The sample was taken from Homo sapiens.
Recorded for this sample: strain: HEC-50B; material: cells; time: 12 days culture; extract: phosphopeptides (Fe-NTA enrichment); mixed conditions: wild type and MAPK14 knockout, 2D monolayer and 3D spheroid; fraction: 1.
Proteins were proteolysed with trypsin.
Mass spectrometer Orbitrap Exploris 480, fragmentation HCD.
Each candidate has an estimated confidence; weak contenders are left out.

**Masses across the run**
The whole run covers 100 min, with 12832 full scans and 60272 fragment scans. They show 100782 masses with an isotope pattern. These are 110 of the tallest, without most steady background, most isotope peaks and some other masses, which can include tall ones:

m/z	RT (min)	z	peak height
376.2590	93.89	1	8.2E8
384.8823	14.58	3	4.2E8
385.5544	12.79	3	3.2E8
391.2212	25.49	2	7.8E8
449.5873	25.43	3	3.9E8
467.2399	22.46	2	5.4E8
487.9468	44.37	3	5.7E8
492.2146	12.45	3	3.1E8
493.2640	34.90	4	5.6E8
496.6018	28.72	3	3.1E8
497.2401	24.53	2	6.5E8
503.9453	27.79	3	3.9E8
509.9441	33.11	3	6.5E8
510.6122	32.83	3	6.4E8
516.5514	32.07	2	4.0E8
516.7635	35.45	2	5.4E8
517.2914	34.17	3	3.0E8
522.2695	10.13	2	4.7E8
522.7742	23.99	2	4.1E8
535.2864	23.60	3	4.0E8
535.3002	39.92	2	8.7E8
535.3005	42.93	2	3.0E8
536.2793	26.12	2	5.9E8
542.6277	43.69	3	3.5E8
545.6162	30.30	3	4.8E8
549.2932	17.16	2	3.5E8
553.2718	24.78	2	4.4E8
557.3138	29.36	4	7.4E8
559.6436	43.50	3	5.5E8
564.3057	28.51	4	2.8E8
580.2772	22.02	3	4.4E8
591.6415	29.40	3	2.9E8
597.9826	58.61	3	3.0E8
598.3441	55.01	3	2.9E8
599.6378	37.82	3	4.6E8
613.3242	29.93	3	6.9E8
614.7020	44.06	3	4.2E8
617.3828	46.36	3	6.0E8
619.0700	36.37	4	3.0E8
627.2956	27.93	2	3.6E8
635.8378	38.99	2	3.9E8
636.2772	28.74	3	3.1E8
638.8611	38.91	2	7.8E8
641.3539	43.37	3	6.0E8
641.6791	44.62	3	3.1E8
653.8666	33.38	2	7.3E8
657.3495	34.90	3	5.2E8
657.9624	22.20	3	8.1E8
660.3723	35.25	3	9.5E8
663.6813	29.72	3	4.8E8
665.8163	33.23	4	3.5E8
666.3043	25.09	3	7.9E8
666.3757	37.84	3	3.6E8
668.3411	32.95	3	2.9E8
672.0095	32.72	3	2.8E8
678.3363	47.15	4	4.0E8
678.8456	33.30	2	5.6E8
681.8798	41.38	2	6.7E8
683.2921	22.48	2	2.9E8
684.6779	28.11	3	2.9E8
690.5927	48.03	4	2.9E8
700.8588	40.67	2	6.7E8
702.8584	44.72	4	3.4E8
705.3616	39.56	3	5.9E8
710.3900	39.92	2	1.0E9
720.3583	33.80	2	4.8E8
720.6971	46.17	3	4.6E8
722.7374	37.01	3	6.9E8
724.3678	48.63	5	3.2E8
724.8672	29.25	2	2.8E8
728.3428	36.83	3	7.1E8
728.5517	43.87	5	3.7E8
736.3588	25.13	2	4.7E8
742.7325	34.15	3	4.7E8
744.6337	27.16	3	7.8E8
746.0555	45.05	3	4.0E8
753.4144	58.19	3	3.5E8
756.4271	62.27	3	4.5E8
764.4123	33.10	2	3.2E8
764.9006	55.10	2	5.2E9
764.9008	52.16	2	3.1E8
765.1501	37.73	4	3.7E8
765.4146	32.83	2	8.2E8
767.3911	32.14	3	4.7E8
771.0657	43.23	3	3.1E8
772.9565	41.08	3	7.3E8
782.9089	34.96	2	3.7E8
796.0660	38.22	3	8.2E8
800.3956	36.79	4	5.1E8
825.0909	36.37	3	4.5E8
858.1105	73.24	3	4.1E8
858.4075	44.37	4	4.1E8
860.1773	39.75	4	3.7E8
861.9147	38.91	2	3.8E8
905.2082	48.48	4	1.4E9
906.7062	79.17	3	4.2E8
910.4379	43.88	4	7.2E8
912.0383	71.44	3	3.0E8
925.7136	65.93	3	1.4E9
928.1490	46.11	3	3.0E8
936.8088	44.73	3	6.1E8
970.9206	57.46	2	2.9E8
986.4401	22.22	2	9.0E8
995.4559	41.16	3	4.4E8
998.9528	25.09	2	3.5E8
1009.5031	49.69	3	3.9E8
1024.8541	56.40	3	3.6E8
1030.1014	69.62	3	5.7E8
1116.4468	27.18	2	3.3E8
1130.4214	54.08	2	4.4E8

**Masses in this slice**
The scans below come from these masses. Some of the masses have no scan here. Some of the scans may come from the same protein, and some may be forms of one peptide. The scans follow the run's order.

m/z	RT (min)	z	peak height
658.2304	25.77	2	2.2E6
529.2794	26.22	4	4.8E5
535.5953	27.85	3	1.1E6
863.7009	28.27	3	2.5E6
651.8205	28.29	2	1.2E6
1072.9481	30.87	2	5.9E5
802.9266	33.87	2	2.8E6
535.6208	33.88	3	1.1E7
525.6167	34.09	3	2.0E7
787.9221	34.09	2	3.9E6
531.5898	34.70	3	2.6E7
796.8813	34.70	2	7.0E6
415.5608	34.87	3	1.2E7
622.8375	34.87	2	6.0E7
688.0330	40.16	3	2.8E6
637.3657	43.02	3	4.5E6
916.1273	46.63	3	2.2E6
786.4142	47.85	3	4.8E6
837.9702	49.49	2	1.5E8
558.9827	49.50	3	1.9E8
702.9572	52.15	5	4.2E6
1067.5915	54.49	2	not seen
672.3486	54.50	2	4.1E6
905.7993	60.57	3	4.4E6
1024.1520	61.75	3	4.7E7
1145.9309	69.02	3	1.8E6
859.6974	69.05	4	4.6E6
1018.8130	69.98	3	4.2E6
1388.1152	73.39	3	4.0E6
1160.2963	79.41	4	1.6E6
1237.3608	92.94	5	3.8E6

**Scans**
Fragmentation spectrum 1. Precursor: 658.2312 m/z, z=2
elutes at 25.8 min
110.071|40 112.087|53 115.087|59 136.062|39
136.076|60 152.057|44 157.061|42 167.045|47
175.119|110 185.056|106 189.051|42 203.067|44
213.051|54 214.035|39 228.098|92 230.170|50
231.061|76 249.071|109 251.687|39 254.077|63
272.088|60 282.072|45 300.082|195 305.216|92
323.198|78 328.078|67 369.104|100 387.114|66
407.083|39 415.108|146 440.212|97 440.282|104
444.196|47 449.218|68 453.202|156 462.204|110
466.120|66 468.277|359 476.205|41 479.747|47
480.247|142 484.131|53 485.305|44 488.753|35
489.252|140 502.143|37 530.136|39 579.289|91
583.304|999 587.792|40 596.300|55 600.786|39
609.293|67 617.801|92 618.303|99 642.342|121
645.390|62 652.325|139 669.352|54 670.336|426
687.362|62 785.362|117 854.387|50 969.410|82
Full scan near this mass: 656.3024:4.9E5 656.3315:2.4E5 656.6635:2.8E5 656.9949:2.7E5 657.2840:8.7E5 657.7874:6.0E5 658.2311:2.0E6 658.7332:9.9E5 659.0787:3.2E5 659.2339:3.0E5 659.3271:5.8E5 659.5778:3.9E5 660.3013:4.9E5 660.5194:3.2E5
Ions assigned:
249.07: y2
468.28: b1
583.30: b2
670.34: b3
785.36: b4
231.06: y2-H2O
652.33: b3-H2O
854.39: b5-H3PO4
969.41: b6-H3PO4
440.28: a1
642.34: a3
185.06: int. DS-H2O
203.07: int. DS
136.08: imm(Y)
305.22: cleaved tag
Likeliest peptide: [TMTpro]-YDSDS[Phospho]DDD - high, 99%
Protein: Thioredoxin domain-containing protein 9 (TXNDC9, O14530)

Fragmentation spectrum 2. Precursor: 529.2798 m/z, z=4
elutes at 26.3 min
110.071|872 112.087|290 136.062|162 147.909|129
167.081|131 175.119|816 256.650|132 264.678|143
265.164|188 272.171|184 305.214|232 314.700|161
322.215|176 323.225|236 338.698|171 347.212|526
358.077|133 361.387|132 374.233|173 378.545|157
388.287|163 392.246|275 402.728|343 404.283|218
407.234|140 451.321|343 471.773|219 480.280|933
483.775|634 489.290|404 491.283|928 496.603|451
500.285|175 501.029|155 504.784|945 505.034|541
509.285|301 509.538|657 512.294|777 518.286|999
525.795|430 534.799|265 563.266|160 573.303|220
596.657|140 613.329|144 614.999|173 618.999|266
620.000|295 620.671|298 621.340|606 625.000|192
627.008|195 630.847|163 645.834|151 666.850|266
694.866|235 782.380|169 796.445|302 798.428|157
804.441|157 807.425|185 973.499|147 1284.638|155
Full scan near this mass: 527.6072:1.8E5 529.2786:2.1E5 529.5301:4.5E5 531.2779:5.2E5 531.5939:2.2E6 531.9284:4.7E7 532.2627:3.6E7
Ions assigned:
175.12: y1
265.16: y4 2+
314.70: y5 2+
407.23: y7 2+
491.28: y9 2+
404.28: b1
483.78: b6 2+
512.29: y4-NH3
256.65: y4-NH3 2+
796.45: y7-NH3
525.80: y10-H3PO4 2+
518.29: b7-H3PO4 2+
630.85: b10-H3PO4 2+
694.87: b11-H3PO4 2+
504.78: p-H3PO4 4+
110.07: imm(H)
112.09: imm(R-NH3)
305.21: cleaved tag
505.03: p-H3PO4 4+ 13C
Likeliest peptide: [TMTpro]-VHRGPDS[Phospho]PAGQVPTRR - fairly high, 95%
Protein: Zinc finger X-linked protein ZXDA (ZXDA, P98168) (or a close relative)

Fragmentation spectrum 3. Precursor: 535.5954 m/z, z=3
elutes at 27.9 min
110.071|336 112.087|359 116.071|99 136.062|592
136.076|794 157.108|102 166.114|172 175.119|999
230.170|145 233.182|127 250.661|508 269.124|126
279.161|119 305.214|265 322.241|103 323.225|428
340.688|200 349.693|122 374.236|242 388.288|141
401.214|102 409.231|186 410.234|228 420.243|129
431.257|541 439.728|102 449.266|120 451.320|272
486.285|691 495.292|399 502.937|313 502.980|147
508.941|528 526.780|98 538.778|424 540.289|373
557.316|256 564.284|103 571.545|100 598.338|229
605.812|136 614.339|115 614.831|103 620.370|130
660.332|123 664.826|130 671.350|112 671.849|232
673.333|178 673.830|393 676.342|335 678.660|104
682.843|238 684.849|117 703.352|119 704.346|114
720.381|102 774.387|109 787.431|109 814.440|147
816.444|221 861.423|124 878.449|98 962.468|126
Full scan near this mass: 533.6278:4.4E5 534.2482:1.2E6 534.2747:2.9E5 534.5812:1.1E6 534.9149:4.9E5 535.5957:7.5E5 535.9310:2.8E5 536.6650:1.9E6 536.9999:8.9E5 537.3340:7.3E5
Ions assigned:
175.12: y1
166.11: y2 2+
557.32: y4
279.16: y4 2+
720.38: y5
878.45: y7
439.73: y7 2+
538.78: y9 2+
157.11: y1-H2O
540.29: y4-NH3
703.35: y5-NH3
774.39: y6-NH3
861.42: y7-NH3
962.47: y8-NH3
431.26: b2-H3PO4
787.43: b6-H3PO4
502.94: p-H3PO4 3+
112.09: imm(R-NH3)
136.08: imm(Y)
305.21: cleaved tag
Likeliest peptide: [TMTpro]-GS[Phospho]PTSAYPERR - high, 98%
Protein: Protein FAM83H (FAM83H, Q6ZRV2)

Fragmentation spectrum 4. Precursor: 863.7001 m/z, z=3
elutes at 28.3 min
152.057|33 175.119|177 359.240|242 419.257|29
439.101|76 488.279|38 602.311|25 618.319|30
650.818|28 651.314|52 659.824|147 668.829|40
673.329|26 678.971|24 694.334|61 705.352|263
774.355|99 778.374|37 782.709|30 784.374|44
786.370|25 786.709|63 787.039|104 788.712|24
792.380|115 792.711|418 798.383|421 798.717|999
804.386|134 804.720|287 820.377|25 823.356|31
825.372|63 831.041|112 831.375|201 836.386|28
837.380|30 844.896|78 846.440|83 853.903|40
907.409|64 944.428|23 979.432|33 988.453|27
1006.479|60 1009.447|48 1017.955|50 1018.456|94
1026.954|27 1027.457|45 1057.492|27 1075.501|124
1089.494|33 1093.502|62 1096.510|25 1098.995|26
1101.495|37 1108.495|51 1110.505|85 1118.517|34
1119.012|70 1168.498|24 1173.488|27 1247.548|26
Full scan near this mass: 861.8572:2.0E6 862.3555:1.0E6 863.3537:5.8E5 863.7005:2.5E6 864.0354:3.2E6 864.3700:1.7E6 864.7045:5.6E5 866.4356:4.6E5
Ions assigned:
175.12: y1
359.24: y3
618.32: y6
705.35: y7
820.38: y8
907.41: y9
1006.48: y10
1173.49: y11
419.26: b1
1075.50: y11-H3PO4
1247.55: y13-H3PO4
774.36: y16-H3PO4 2+
488.28: b2-H3PO4
846.44: b5-H3PO4
602.31: b9-H3PO4 2+
659.82: b10-H3PO4 2+
831.04: p-H3PO4 3+
831.38: p-H3PO4 3+ 13C
Likeliest peptide: [TMTpro]-NS[Phospho]SRDSGRGDS[Phospho]VSDSGSDALR - medium, 70% or [TMTpro]-NSS[Phospho]RDSGRGDS[Phospho]VSDSGSDALR - very low, 30%
Protein: Programmed cell death protein 4 (PDCD4, Q53EL6)

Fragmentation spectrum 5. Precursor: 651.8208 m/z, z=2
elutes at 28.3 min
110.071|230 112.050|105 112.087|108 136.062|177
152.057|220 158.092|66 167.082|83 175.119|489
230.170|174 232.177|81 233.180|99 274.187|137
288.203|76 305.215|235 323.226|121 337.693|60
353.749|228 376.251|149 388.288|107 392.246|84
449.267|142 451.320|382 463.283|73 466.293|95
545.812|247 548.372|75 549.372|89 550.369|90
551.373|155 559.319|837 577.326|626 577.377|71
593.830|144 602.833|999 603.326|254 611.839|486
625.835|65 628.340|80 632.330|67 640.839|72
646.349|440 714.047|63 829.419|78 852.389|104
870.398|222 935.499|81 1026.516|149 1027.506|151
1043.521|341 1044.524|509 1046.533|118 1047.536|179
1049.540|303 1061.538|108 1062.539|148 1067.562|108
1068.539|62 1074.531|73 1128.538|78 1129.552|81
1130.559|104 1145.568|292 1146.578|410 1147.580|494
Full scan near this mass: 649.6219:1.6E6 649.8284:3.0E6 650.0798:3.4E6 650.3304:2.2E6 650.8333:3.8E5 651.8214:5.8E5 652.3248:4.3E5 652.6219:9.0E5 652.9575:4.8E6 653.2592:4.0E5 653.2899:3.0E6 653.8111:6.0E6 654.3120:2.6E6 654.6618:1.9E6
Ions assigned:
175.12: y1
288.20: y2
559.32: y5
376.25: b1
463.28: b2
577.33: b3
158.09: y1-NH3
628.34: y6-H3PO4
829.42: y8-H3PO4
646.35: b4-H3PO4
602.83: p-H3PO4 2+
112.09: imm(R-NH3)
305.22: cleaved tag
Likeliest peptide: [TMTpro]-ASNS[Phospho]PSSLR - high, 99%
Protein: BEN domain-containing protein 3 (BEND3, Q5T5X7)

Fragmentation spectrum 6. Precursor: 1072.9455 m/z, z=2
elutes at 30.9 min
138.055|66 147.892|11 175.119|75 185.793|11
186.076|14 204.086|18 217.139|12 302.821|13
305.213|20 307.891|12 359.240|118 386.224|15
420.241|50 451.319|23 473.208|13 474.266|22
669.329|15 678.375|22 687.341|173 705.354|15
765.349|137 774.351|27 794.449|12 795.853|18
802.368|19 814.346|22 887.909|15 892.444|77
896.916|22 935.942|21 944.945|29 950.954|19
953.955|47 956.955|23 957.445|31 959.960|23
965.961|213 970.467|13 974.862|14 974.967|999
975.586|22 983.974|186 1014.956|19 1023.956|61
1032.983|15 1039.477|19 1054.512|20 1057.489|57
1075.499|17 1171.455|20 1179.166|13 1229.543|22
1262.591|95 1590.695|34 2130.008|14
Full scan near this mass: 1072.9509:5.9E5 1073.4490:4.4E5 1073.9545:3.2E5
Ions assigned:
175.12: y1
359.24: y3
474.27: y4
420.24: b1
892.44: b6
687.34: y7-H3PO4
802.37: y8-H3PO4
814.35: y16-H3PO4 2+
1262.59: b10-H3PO4
1023.96: p-H3PO4 2+
305.21: cleaved tag
Likeliest peptide: [TMTpro]-DSGRGDS[Phospho]VSDSGS[Phospho]DALR - very low, 25% or [TMTpro]-DS[Phospho]GRGDSVSDSGS[Phospho]DALR - very low, 20% or [TMTpro]-DSGRGDSVS[Phospho]DSGS[Phospho]DALR - very low, 15% or [TMTpro]-DSGRGDS[Phospho]VSDS[Phospho]GSDALR - very low, 10%
Protein: Programmed cell death protein 4 (PDCD4, Q53EL6), if the peptide is right

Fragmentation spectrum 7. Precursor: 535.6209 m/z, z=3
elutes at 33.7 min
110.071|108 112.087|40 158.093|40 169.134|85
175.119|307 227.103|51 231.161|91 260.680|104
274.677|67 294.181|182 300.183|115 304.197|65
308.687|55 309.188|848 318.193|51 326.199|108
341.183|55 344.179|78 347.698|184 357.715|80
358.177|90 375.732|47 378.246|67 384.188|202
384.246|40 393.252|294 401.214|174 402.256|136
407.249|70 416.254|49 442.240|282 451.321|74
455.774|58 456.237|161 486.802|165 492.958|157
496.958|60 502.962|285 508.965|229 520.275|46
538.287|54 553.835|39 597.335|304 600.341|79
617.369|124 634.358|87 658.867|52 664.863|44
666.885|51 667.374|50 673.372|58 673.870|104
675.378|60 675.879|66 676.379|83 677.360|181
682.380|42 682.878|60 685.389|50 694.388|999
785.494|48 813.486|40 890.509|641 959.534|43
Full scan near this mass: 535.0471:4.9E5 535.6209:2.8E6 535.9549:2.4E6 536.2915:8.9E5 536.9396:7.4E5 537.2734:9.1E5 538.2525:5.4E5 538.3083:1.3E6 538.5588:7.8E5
Ions assigned:
175.12: y1
401.21: y3
597.34: y5
694.39: y6
347.70: y6 2+
890.51: y8
231.16: b1 2+
274.68: b2 2+
358.18: b3 2+
456.24: b5 2+
158.09: y1-NH3
384.19: y3-NH3
676.38: y6-H2O
677.36: y6-NH3
959.53: y9-H3PO4
617.37: b3-H3PO4
309.19: b3-H3PO4 2+
357.72: b4-H3PO4 2+
813.49: b5-H3PO4
407.25: b5-H3PO4 2+
455.77: b6-H3PO4 2+
553.84: b8-H3PO4 2+
666.89: b10-H3PO4 2+
502.96: p-H3PO4 3+
227.10: int. PE
294.18: int. PVP
393.25: int. VPPV
520.28: int. PPVPE
112.09: imm(R-NH3)
Likeliest peptide: [TMTpro]-RSS[Phospho]PVPPVPER - high, 98%
Protein: Protein FAM83H (FAM83H, Q6ZRV2)

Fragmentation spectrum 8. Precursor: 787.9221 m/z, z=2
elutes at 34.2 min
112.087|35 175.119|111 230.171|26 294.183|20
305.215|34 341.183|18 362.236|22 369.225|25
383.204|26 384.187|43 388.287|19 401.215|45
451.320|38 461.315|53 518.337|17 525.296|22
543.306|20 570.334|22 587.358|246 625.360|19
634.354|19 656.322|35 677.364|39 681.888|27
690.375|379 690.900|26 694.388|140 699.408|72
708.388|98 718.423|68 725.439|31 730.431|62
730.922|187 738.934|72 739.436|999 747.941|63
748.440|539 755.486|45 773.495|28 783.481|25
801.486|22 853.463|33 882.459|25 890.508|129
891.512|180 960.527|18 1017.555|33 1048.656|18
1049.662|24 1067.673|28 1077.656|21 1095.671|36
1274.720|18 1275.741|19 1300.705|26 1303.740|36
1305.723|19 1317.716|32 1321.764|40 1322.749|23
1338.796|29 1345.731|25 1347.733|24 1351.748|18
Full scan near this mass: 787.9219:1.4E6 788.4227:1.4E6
Ions assigned:
175.12: y1
401.22: y3
694.39: y6
890.51: y8
461.32: b1
518.34: b2
383.20: y3-H2O
384.19: y3-NH3
677.36: y6-NH3
587.36: b3-H3PO4
783.48: b5-H3PO4
738.93: p-H3PO4 2+
294.18: int. PVP
112.09: imm(R-NH3)
305.22: cleaved tag
Likeliest peptide: [TMTpro]-RGS[Phospho]PVPPVPER - high, 99%
Protein: Protein FAM83H (FAM83H, Q6ZRV2)

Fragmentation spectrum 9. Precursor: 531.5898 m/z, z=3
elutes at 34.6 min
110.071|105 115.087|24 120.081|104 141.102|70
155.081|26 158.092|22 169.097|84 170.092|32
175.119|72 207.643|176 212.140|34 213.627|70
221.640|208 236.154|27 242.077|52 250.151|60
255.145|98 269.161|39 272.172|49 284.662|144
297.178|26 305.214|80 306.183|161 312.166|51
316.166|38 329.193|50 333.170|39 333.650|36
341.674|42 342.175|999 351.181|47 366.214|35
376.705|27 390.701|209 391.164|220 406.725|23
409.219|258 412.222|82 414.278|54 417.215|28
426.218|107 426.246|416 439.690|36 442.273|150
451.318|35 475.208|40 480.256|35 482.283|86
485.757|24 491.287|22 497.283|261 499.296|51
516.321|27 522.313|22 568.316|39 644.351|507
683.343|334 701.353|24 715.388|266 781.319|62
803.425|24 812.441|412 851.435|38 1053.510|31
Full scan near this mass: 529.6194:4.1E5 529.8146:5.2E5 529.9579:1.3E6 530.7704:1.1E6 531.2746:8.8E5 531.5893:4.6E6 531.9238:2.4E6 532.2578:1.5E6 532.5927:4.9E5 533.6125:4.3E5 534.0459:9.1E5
Ions assigned:
175.12: y1
272.17: y2
329.19: y3
426.25: y4
213.63: y4 2+
497.28: y5
644.35: y6
715.39: y7
812.44: y8
406.73: y8 2+
442.27: b1
221.64: b1 2+
499.30: b2
250.15: b2 2+
333.65: b3 2+
781.32: b4
391.16: b4 2+
439.69: b5 2+
475.21: b6 2+
158.09: y1-NH3
255.15: y2-NH3
312.17: y3-NH3
409.22: y4-NH3
480.26: y5-NH3
1053.51: y11-H3PO4
568.32: b3-H3PO4
284.66: b3-H3PO4 2+
683.34: b4-H3PO4
342.18: b4-H3PO4 2+
390.70: b5-H3PO4 2+
851.44: b6-H3PO4
426.22: b6-H3PO4 2+
414.28: a1
141.10: int. PA-CO
155.08: int. PG
169.10: int. PA
316.17: int. PAF
110.07: imm(H)
120.08: imm(F)
305.21: cleaved tag
Likeliest peptide: [TMTpro]-HGS[Phospho]DPAFAPGPR - high, 99%
Protein: Protein FAM83H (FAM83H, Q6ZRV2)

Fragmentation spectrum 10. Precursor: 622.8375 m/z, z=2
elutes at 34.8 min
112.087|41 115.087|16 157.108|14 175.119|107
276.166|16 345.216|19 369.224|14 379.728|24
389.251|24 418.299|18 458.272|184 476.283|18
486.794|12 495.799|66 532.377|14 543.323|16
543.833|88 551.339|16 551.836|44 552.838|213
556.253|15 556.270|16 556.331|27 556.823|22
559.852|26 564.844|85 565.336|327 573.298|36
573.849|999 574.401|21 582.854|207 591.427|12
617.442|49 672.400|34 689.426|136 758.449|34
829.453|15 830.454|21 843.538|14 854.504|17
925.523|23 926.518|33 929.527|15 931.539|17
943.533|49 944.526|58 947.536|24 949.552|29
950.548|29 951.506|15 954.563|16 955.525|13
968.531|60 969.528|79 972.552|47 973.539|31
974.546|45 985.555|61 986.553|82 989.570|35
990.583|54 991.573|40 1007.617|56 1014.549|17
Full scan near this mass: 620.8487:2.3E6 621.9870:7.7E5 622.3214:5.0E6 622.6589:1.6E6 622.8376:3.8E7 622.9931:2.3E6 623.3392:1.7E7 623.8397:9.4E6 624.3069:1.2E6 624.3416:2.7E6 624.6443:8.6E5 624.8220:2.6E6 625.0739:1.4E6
Ions assigned:
175.12: y1
276.17: y2
389.25: y3
556.25: y4
418.30: b1
574.40: b2
689.43: b3
157.11: y1-H2O
458.27: y4-H3PO4
573.30: y5-H3PO4
672.40: b3-NH3
758.45: b4-H3PO4
379.73: b4-H3PO4 2+
951.51: b5-H2O
486.79: b6-H3PO4 2+
573.85: p-H3PO4 2+
112.09: imm(R-NH3)
Likeliest peptide: [TMTpro]-LRDS[Phospho]ITR - fairly high, 95%
Protein: Phosphoinositide 3-kinase adapter protein 1 (PIK3AP1, Q6ZUJ8)

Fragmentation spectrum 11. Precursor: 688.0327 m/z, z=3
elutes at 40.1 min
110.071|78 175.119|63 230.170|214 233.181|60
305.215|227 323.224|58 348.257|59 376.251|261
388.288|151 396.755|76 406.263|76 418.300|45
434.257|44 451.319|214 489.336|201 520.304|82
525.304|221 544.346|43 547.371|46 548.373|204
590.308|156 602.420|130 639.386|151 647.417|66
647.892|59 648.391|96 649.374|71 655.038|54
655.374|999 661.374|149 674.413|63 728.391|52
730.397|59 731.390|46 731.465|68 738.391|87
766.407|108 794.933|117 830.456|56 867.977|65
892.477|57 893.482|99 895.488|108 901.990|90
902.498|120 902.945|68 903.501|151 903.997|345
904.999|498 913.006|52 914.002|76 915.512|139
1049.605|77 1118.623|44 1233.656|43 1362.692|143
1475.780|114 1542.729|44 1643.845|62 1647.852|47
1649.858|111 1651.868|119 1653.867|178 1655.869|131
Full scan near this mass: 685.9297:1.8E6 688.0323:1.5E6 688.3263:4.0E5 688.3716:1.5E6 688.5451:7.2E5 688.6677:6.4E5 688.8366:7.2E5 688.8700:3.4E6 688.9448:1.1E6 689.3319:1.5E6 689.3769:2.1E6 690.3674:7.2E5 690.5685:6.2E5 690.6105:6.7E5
Ions assigned:
451.32: y1
396.76: y4 2+
1049.61: y6
525.30: y6 2+
376.25: b1
489.34: b2
602.42: b3
731.47: b4
647.42: y3-NH3
1233.66: y8-H3PO4
1362.69: y9-H3PO4
1475.78: y10-H3PO4
738.39: y10-H3PO4 2+
794.93: y11-H3PO4 2+
915.51: b6-H3PO4
348.26: a1
655.37: p-H3PO4 3+
305.22: cleaved tag
Likeliest peptide: [TMTpro]-AIIES[Phospho]DQEQGRK[TMTpro] - high, 99%
Protein: Secernin-1 (SCRN1, Q12765)

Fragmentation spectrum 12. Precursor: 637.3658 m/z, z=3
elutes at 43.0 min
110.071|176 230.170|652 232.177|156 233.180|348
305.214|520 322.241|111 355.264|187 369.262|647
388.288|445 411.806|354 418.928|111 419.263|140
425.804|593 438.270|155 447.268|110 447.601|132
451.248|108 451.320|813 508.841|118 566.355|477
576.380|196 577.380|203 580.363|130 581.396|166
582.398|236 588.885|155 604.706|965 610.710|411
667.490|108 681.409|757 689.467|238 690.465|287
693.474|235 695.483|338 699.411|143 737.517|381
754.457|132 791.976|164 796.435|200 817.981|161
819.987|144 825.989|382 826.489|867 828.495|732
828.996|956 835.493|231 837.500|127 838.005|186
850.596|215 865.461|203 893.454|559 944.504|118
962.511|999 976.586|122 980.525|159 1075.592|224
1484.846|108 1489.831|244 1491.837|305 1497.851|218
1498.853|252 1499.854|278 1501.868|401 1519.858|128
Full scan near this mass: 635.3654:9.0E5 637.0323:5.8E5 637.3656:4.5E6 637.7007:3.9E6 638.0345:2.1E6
Ions assigned:
451.32: y1
580.36: y2
681.41: y3
796.44: y4
737.52: b1
369.26: b1 2+
850.60: b2
425.80: b2 2+
865.46: y5-H3PO4
962.51: y6-H3PO4
1075.59: y7-H3PO4
508.84: b4-H3PO4 2+
566.36: b5-H3PO4 2+
604.71: p-H3PO4 3+
305.21: cleaved tag
Likeliest peptide: [TMTpro]-K[TMTpro]LPS[Phospho]DTEK[TMTpro] - high, 99%
Protein: Reticulon-4 (RTN4, Q9NQC3)

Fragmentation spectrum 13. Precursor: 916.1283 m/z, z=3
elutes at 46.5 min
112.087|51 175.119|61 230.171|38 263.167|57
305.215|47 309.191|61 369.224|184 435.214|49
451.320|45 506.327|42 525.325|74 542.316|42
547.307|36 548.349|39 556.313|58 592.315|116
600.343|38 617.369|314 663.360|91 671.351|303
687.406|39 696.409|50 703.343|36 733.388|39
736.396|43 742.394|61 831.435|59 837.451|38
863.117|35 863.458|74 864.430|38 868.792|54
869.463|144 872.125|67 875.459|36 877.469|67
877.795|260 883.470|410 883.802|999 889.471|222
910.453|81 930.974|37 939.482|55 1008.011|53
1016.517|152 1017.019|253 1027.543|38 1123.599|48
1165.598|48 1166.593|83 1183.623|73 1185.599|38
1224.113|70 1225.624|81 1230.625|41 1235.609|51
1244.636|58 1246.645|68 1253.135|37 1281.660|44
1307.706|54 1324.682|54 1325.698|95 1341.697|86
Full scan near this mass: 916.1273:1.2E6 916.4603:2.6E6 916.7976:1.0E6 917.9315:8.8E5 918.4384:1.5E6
Ions assigned:
175.12: y1
369.22: y3
525.33: y4
263.17: y4 2+
1183.62: y10
592.32: y10 2+
1341.70: y12
671.35: y12 2+
939.48: y17 2+
1016.52: y19 2+
548.35: b2
435.21: b5 2+
703.34: b10 2+
837.45: y7-NH3
1166.59: y10-NH3
930.97: y17-NH3 2+
1008.01: y19-NH3 2+
617.37: b3-H3PO4
309.19: b3-H3PO4 2+
547.31: b8-H3PO4 2+
1307.71: b10-H3PO4
733.39: b12-H3PO4 2+
883.47: p-H3PO4 3+
910.45: p-NH3 3+
112.09: imm(R-NH3)
305.22: cleaved tag
883.80: p-H3PO4 3+ 13C
1017.02: y19 2+ 13C
Likeliest peptide: [TMTpro]-SRS[Phospho]PGPPQVDGTPTMSLERPPR - fairly high, 90%
Protein: Phosphoinositide 3-kinase adapter protein 1 (PIK3AP1, Q6ZUJ8)

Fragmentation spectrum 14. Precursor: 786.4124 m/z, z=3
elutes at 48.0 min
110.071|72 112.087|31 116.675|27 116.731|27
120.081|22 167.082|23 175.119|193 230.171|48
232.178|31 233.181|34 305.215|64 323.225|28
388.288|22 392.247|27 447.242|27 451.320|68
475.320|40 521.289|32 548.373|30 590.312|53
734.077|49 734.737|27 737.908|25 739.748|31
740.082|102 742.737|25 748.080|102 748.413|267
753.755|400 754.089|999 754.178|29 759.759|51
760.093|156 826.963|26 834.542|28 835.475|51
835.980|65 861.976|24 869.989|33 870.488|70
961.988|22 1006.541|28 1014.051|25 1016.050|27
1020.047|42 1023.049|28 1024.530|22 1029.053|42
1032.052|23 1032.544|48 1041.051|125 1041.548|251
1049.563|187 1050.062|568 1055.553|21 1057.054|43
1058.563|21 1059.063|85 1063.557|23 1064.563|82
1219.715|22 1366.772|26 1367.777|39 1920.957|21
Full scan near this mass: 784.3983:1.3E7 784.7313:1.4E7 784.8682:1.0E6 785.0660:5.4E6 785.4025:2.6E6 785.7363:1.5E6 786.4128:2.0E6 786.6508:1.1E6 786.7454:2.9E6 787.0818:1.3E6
Ions assigned:
175.12: y1
834.54: y4
1219.72: y7
1366.77: y8
835.48: y10 2+
392.25: b1
521.29: b2
826.96: y10-NH3 2+
869.99: y11-H3PO4 2+
590.31: b3-H3PO4
447.24: b5-H3PO4 2+
753.76: p-H3PO4 3+
112.09: imm(R-NH3)
120.08: imm(F)
305.22: cleaved tag
754.09: p-H3PO4 3+ 13C
835.98: y10 2+ 13C
1367.78: y8 13C
Likeliest peptide: [TMTpro]-SES[Phospho]FRFQQENLK[TMTpro]R - high, 99%
Protein: Phosphoinositide 3-kinase adapter protein 1 (PIK3AP1, Q6ZUJ8)

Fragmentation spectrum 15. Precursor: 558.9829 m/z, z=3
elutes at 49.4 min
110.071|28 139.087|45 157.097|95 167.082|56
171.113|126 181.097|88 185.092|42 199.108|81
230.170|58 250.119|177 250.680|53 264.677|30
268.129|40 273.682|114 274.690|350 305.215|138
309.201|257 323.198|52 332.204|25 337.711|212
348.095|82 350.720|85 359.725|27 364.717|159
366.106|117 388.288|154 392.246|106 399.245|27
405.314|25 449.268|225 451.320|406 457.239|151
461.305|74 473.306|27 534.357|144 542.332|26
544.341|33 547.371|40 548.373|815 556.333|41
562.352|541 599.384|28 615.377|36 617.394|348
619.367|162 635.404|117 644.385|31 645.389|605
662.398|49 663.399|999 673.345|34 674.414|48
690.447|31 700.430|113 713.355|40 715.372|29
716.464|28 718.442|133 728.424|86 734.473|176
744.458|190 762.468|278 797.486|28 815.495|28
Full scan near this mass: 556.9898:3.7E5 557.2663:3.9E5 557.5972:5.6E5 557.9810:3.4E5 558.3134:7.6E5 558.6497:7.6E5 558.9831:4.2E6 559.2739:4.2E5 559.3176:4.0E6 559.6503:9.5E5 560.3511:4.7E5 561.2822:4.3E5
Ions assigned:
451.32: y1
548.37: y2
274.69: y2 2+
715.37: y3
457.24: y5 2+
392.25: b1
449.27: b2
562.35: b3
663.40: b4
762.47: b5
617.39: y3-H3PO4
309.20: y3-H3PO4 2+
718.44: y4-H3PO4
359.73: y4-H3PO4 2+
815.50: y5-H3PO4
544.34: b3-H2O
645.39: b4-H2O
744.46: b5-H2O
534.36: a3
635.40: a4
734.47: a5
171.11: int. GL
181.10: int. PT-H2O
199.11: int. PT
348.10: int. PTS[Phospho]-H2O
366.11: int. PTS[Phospho]
305.22: cleaved tag
Likeliest peptide: [TMTpro]-SGLTVPTS[Phospho]PK[TMTpro] - high, 98%
Protein: Programmed cell death protein 4 (PDCD4, Q53EL6)

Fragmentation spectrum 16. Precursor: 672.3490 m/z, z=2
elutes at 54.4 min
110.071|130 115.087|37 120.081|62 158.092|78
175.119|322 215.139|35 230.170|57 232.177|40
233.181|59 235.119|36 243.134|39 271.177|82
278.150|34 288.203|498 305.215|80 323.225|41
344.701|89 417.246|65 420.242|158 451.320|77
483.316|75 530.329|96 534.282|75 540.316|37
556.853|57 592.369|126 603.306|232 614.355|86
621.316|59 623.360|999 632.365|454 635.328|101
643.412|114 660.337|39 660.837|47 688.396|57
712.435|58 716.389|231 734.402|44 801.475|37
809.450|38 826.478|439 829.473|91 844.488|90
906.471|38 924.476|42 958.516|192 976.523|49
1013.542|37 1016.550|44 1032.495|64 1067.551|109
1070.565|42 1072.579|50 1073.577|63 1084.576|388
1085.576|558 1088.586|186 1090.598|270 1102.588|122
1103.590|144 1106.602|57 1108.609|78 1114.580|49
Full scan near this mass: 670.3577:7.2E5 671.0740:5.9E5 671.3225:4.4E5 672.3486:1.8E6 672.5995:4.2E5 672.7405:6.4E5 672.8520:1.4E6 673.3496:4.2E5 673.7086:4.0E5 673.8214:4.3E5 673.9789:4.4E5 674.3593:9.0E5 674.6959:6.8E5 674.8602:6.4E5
Ions assigned:
175.12: y1
288.20: y2
417.25: y3
530.33: y4
643.41: y5
420.24: b1
534.28: b2
158.09: y1-NH3
271.18: y2-NH3
712.44: y6-H3PO4
826.48: y7-H3PO4
603.31: b3-H3PO4
716.39: b4-H3PO4
829.47: b5-H3PO4
958.52: b6-H3PO4
623.36: p-H3PO4 2+
215.14: int. LE-CO
243.13: int. LE
305.22: cleaved tag
Likeliest peptide: [TMTpro]-DNS[Phospho]ILEIR - high, 99%
Protein: Leucine-rich repeat transmembrane protein FLRT3 (FLRT3, Q9NZU0) (or a close relative)

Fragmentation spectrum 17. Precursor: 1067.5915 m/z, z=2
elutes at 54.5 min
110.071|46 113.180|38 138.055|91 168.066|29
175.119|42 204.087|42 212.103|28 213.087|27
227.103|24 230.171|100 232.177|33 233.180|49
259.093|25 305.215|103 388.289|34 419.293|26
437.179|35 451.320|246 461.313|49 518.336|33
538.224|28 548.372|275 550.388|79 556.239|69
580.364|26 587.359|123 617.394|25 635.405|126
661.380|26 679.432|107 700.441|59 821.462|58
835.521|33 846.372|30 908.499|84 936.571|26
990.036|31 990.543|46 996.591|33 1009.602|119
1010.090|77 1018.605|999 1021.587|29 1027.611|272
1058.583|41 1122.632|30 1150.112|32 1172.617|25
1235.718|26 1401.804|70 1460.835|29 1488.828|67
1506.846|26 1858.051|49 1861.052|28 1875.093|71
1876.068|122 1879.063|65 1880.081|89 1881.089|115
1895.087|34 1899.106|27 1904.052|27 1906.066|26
Ions assigned:
451.32: y1
548.37: y2
635.41: y3
821.46: y5
908.50: y6
1021.59: y7
1122.63: y8
1235.72: y9
461.31: b1
518.34: b2
617.39: y3-H2O
587.36: b3-H3PO4
700.44: b4-H3PO4
1401.80: b11-H3PO4
1488.83: b12-H3PO4
1018.61: p-H3PO4 2+
1058.58: p-H2O 2+
305.22: cleaved tag
Likeliest peptide: [TMTpro]-RGS[Phospho]LTLTISGESPK[TMTpro] - fairly high, 90% or [TMTpro]-RGSLT[Phospho]LTISGESPK[TMTpro] - very low, 5%
Protein: Protein FAM83H (FAM83H, Q6ZRV2)

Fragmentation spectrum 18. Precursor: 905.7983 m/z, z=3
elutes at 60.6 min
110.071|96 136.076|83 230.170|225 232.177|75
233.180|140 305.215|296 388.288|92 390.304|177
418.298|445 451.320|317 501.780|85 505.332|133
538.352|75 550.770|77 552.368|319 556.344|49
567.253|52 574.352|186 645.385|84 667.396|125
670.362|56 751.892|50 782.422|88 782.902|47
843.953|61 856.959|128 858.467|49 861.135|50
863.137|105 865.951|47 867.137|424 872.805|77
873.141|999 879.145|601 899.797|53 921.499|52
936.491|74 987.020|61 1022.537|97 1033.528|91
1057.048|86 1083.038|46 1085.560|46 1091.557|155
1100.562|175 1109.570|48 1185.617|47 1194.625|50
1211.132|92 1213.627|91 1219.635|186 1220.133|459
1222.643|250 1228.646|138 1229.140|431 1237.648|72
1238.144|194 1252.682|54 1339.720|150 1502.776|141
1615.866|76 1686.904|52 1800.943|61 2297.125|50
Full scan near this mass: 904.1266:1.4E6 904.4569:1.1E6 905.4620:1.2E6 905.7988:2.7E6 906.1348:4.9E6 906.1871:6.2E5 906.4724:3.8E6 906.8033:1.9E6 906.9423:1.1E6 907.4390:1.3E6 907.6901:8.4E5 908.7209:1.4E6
Ions assigned:
451.32: y1
552.37: y2
667.40: y3
782.42: y4
1252.68: y8
1339.72: y9
670.36: y9 2+
1502.78: y10
751.89: y10 2+
1615.87: y11
1686.90: y12
843.95: y12 2+
1800.94: y13
936.49: y14 2+
987.02: y15 2+
1022.54: y16 2+
418.30: b1
505.33: b2
1213.63: b9
921.50: y5-NH3
1057.05: y17-H3PO4 2+
1100.56: y18-H3PO4 2+
574.35: b3-H3PO4
645.39: b4-H3PO4
1033.53: b17-H3PO4 2+
390.30: a1
1185.62: a9
873.14: p-H3PO4 3+
899.80: p-H2O 3+
136.08: imm(Y)
305.22: cleaved tag
Likeliest peptide: [TMTpro]-LSS[Phospho]ATANALYSSNLRDDTK[TMTpro] - high, 98%
Protein: Protein FAM83H (FAM83H, Q6ZRV2)

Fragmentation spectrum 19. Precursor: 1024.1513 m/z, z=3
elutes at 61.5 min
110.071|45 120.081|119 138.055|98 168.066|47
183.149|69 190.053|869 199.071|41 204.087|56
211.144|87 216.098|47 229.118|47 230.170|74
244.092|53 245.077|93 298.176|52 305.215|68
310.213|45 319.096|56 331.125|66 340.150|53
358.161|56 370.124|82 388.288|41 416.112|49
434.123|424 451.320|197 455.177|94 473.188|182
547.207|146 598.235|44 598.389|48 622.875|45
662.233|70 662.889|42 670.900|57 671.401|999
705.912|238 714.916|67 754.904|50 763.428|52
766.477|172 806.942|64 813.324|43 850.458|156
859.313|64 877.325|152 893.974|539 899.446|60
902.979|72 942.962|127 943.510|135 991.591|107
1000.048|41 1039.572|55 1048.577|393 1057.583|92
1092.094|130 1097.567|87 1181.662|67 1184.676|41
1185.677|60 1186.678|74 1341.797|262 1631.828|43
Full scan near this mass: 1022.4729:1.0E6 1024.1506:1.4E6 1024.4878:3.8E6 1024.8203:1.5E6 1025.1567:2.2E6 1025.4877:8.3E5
Ions assigned:
451.32: y1
598.39: y2
766.48: y4
991.59: y6
622.88: y8 2+
1341.80: y9
671.40: y9 2+
754.90: y10 2+
899.45: y13 2+
942.96: y14 2+
1097.57: y17 2+
190.05: b1
319.10: b2
434.12: b3
547.21: b4
662.23: b5
877.33: b7
662.89: y9-NH3 2+
705.91: y10-H3PO4 2+
763.43: y11-H3PO4 2+
806.94: y12-H3PO4 2+
850.46: y13-H3PO4 2+
893.97: y14-H3PO4 2+
943.51: y15-H3PO4 2+
1000.05: y16-H3PO4 2+
1048.58: y17-H3PO4 2+
1092.09: y18-H3PO4 2+
370.12: b3-CH4SO
416.11: b3-H2O
598.24: b5-CH4SO
813.32: b7-CH4SO
859.31: b7-H2O
183.15: int. PL-CO
211.14: int. PL
216.10: int. QS
229.12: int. DL
244.09: int. DQ
245.08: int. ED
298.18: int. SPL
310.21: int. PLV
331.13: int. DQS
340.15: int. EDL-H2O
358.16: int. EDL
473.19: int. EDLD
120.08: imm(F)
305.22: cleaved tag
Likeliest peptide: [Acetyl]-M[Oxidation]EDLDQSPLVSSSDS[Phospho]PPRPQPAFK[TMTpro] - high, 99%
Protein: Reticulon-4 (RTN4, Q9NQC3)

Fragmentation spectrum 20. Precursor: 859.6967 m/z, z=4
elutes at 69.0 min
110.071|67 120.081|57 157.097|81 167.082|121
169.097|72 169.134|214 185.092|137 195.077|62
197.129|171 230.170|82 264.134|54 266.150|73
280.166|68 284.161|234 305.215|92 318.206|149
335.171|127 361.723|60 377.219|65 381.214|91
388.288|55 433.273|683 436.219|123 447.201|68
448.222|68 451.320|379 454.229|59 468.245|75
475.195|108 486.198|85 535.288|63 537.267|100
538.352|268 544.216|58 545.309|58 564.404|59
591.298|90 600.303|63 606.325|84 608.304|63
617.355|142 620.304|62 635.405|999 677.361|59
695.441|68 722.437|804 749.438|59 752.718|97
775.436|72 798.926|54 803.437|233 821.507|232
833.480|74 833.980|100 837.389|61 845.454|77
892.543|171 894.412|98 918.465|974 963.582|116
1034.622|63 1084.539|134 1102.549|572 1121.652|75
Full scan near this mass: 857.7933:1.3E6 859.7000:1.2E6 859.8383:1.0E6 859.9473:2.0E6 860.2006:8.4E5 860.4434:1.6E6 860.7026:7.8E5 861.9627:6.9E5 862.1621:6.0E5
Ions assigned:
451.32: y1
538.35: y2
635.41: y3
318.21: y3 2+
722.44: y4
361.72: y4 2+
821.51: y5
892.54: y6
963.58: y7
1034.62: y8
1121.65: y9
433.27: b1
617.36: b3
803.44: b4
918.47: b5
1102.55: b7
749.44: y13-H3PO4 2+
833.48: y15-H3PO4 2+
1084.54: b7-H2O
157.10: int. PS-CO
167.08: int. PS-H2O
169.10: int. PA
169.13: int. PV-CO
185.09: int. PS
197.13: int. PV
266.15: int. PAP
284.16: int. SPV
381.21: int. PSPV
468.25: int. PSPVS
475.20: int. PS[Phospho]PL
486.20: int. PSWD
305.22: cleaved tag
833.98: y15-H3PO4 2+ 13C
Likeliest peptide: [TMTpro]-QPSWDPSPVSSTVPAPS[Phospho]PLSAAAVSPSK[TMTpro] - fairly high, 90%
Protein: Reticulon-4 (RTN4, Q9NQC3)

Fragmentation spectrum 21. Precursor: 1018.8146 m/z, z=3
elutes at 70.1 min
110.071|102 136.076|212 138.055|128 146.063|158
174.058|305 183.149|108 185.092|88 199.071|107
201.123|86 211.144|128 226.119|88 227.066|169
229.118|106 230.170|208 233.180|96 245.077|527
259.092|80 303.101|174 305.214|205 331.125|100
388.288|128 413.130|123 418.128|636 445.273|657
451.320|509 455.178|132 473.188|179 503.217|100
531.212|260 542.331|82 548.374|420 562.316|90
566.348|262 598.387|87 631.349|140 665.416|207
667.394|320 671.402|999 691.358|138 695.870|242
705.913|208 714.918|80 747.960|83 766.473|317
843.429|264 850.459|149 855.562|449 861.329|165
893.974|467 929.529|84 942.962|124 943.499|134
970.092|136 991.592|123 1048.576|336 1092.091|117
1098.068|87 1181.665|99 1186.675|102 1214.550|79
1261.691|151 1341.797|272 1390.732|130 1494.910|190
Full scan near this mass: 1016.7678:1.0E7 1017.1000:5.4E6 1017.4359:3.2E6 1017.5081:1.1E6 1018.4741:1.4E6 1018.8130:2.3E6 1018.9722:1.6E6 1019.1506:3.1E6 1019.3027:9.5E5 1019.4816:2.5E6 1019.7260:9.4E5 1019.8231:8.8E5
Ions assigned:
451.32: y1
598.39: y2
766.47: y4
991.59: y6
1341.80: y9
671.40: y9 2+
942.96: y14 2+
174.06: b1
303.10: b2
418.13: b3
531.21: b4
861.33: b7
705.91: y10-H3PO4 2+
850.46: y13-H3PO4 2+
893.97: y14-H3PO4 2+
943.50: y15-H3PO4 2+
1048.58: y17-H3PO4 2+
1092.09: y18-H3PO4 2+
146.06: a1
503.22: a4
183.15: int. PL-CO
185.09: int. SP
201.12: int. DL-CO
211.14: int. PL
226.12: int. PQ
227.07: int. ED-H2O
229.12: int. DL
245.08: int. ED
331.13: int. DQS
473.19: int. EDLD
305.21: cleaved tag
Likeliest peptide: [Acetyl]-MEDLDQSPLVSSSDS[Phospho]PPRPQPAFK[TMTpro] - low, 40% or [Acetyl]-MEDLDQSPLVSS[Phospho]SDSPPRPQPAFK[TMTpro] - very low, 30% or [Acetyl]-MEDLDQSPLVSSS[Phospho]DSPPRPQPAFK[TMTpro] - very low, 20%
Protein: Reticulon-4 (RTN4, Q9NQC3)

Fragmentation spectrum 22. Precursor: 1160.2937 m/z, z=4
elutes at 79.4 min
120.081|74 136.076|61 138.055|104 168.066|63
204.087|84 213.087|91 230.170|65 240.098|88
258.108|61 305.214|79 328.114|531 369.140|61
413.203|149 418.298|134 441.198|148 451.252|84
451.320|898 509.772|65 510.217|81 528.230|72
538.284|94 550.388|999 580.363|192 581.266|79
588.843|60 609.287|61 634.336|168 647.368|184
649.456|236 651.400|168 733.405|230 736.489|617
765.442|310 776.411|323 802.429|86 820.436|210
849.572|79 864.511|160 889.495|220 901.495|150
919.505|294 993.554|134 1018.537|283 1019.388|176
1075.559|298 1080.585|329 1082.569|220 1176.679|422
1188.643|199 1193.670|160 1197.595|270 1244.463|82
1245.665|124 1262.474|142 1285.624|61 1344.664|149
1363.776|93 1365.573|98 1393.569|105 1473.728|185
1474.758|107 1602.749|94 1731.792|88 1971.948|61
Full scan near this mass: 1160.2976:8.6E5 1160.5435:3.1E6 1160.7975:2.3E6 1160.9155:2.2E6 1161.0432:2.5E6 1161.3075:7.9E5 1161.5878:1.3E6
Ions assigned:
451.32: y1
550.39: y2
649.46: y3
736.49: y4
849.57: y5
1176.68: y8
588.84: y8 2+
418.30: b1
647.37: b3
776.41: b4
889.50: b5
1018.54: b6
1075.56: b7
1188.64: b8
1245.67: b9
1971.95: b17-H3PO4
213.09: int. DP
328.11: int. PDD
413.20: int. SLPD
441.20: int. LPDD
528.23: int. PDDIS
581.27: int. PPRDD
136.08: imm(Y)
305.21: cleaved tag
Likeliest peptide: [TMTpro]-INDELEGLGLDAGS[Phospho]EGDPPRDDC[Carbamidomethyl]YDSSSLPDDISVVK[TMTpro] - very low, 35% or [TMTpro]-INDELEGLGLDAGSEGDPPRDDC[Carbamidomethyl]YDS[Phospho]SSLPDDISVVK[TMTpro] - very low, 20% or [TMTpro]-INDELEGLGLDAGSEGDPPRDDC[Carbamidomethyl]YDSS[Phospho]SLPDDISVVK[TMTpro] - very low, 20% or [TMTpro]-INDELEGLGLDAGSEGDPPRDDC[Carbamidomethyl]YDSSS[Phospho]LPDDISVVK[TMTpro] - very low, 15%
Protein: BEN domain-containing protein 3 (BEND3, Q5T5X7)

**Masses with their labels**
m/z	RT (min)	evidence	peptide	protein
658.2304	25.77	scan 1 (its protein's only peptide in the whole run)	[TMTpro]-YDSDS[Phospho]DDD	TXNDC9 (rests on one peptide)
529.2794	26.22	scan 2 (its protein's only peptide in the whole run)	[TMTpro]-VHRGPDS[Phospho]PAGQVPTRR	ZXDA (or a close relative) (rests on one peptide)
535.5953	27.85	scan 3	[TMTpro]-GS[Phospho]PTSAYPERR	FAM83H
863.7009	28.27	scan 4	[TMTpro]-NS[Phospho]SRDSGRGDS[Phospho]VSDSGSDALR (site uncertain)	PDCD4
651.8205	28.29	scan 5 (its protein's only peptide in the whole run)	[TMTpro]-ASNS[Phospho]PSSLR	BEND3 (rests on one peptide)
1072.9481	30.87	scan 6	[TMTpro]-DSGRGDS[Phospho]VSDSGS[Phospho]DALR (only a guess)	PDCD4, if the peptide is right
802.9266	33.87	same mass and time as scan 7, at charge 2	[TMTpro]-RSS[Phospho]PVPPVPER	FAM83H
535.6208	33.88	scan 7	[TMTpro]-RSS[Phospho]PVPPVPER	FAM83H
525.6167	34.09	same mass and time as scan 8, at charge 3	[TMTpro]-RGS[Phospho]PVPPVPER	FAM83H
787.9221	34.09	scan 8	[TMTpro]-RGS[Phospho]PVPPVPER	FAM83H
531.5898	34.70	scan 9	[TMTpro]-HGS[Phospho]DPAFAPGPR	FAM83H
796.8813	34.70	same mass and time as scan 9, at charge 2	[TMTpro]-HGS[Phospho]DPAFAPGPR	FAM83H
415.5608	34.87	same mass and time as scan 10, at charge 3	[TMTpro]-LRDS[Phospho]ITR	PIK3AP1
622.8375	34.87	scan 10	[TMTpro]-LRDS[Phospho]ITR	PIK3AP1
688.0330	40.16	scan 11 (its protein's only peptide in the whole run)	[TMTpro]-AIIES[Phospho]DQEQGRK[TMTpro]	SCRN1 (rests on one peptide)
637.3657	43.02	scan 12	[TMTpro]-K[TMTpro]LPS[Phospho]DTEK[TMTpro]	RTN4
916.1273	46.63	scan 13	[TMTpro]-SRS[Phospho]PGPPQVDGTPTMSLERPPR	PIK3AP1
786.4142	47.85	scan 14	[TMTpro]-SES[Phospho]FRFQQENLK[TMTpro]R	PIK3AP1
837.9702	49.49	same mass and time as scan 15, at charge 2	[TMTpro]-SGLTVPTS[Phospho]PK[TMTpro]	PDCD4
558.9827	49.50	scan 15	[TMTpro]-SGLTVPTS[Phospho]PK[TMTpro]	PDCD4
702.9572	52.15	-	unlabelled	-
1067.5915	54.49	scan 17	[TMTpro]-RGS[Phospho]LTLTISGESPK[TMTpro] (site uncertain)	FAM83H
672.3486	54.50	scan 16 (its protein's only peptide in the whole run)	[TMTpro]-DNS[Phospho]ILEIR	FLRT3 (or a close relative) (rests on one peptide)
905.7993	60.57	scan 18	[TMTpro]-LSS[Phospho]ATANALYSSNLRDDTK[TMTpro]	FAM83H
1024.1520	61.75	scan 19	[Acetyl]-M[Oxidation]EDLDQSPLVSSSDS[Phospho]PPRPQPAFK[TMTpro]	RTN4
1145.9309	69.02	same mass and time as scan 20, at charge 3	[TMTpro]-QPSWDPSPVSSTVPAPS[Phospho]PLSAAAVSPSK[TMTpro]	RTN4
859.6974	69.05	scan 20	[TMTpro]-QPSWDPSPVSSTVPAPS[Phospho]PLSAAAVSPSK[TMTpro]	RTN4
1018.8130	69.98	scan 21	[Acetyl]-MEDLDQSPLVSSSDS[Phospho]PPRPQPAFK[TMTpro] (site uncertain)	RTN4
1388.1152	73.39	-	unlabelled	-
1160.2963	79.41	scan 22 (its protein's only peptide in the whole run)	[TMTpro]-INDELEGLGLDAGS[Phospho]EGDPPRDDC[Carbamidomethyl]YDSSSLPDDISVVK[TMTpro] (site uncertain)	BEND3 (rests on one peptide)
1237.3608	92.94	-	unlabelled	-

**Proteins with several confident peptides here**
- Scans 3, 7, 8, 9, 17 and 18: 6 peptides of Protein FAM83H (FAM83H, Q6ZRV2). These scans cover residues 521-532, 902-947 and 1023-1041 of its 1179 residues.
- Scans 4 and 15: 2 peptides of Programmed cell death protein 4 (PDCD4, Q53EL6). These scans cover residues 66-96 of its 469 residues. Scan 6 may belong here too.
- Scans 5 and 22: 2 peptides of BEN domain-containing protein 3 (BEND3, Q5T5X7). These scans cover residues 161-169 and 476-512 of its 828 residues.
- Scans 10, 13 and 14: 3 peptides of Phosphoinositide 3-kinase adapter protein 1 (PIK3AP1, Q6ZUJ8). These scans cover residues 640-659 and 757-778 of its 805 residues.
- Scans 12, 19, 20 and 21: 3 peptides of Reticulon-4 (RTN4, Q9NQC3). These scans cover residues 1-24, 105-132 and 980-987 of its 1192 residues.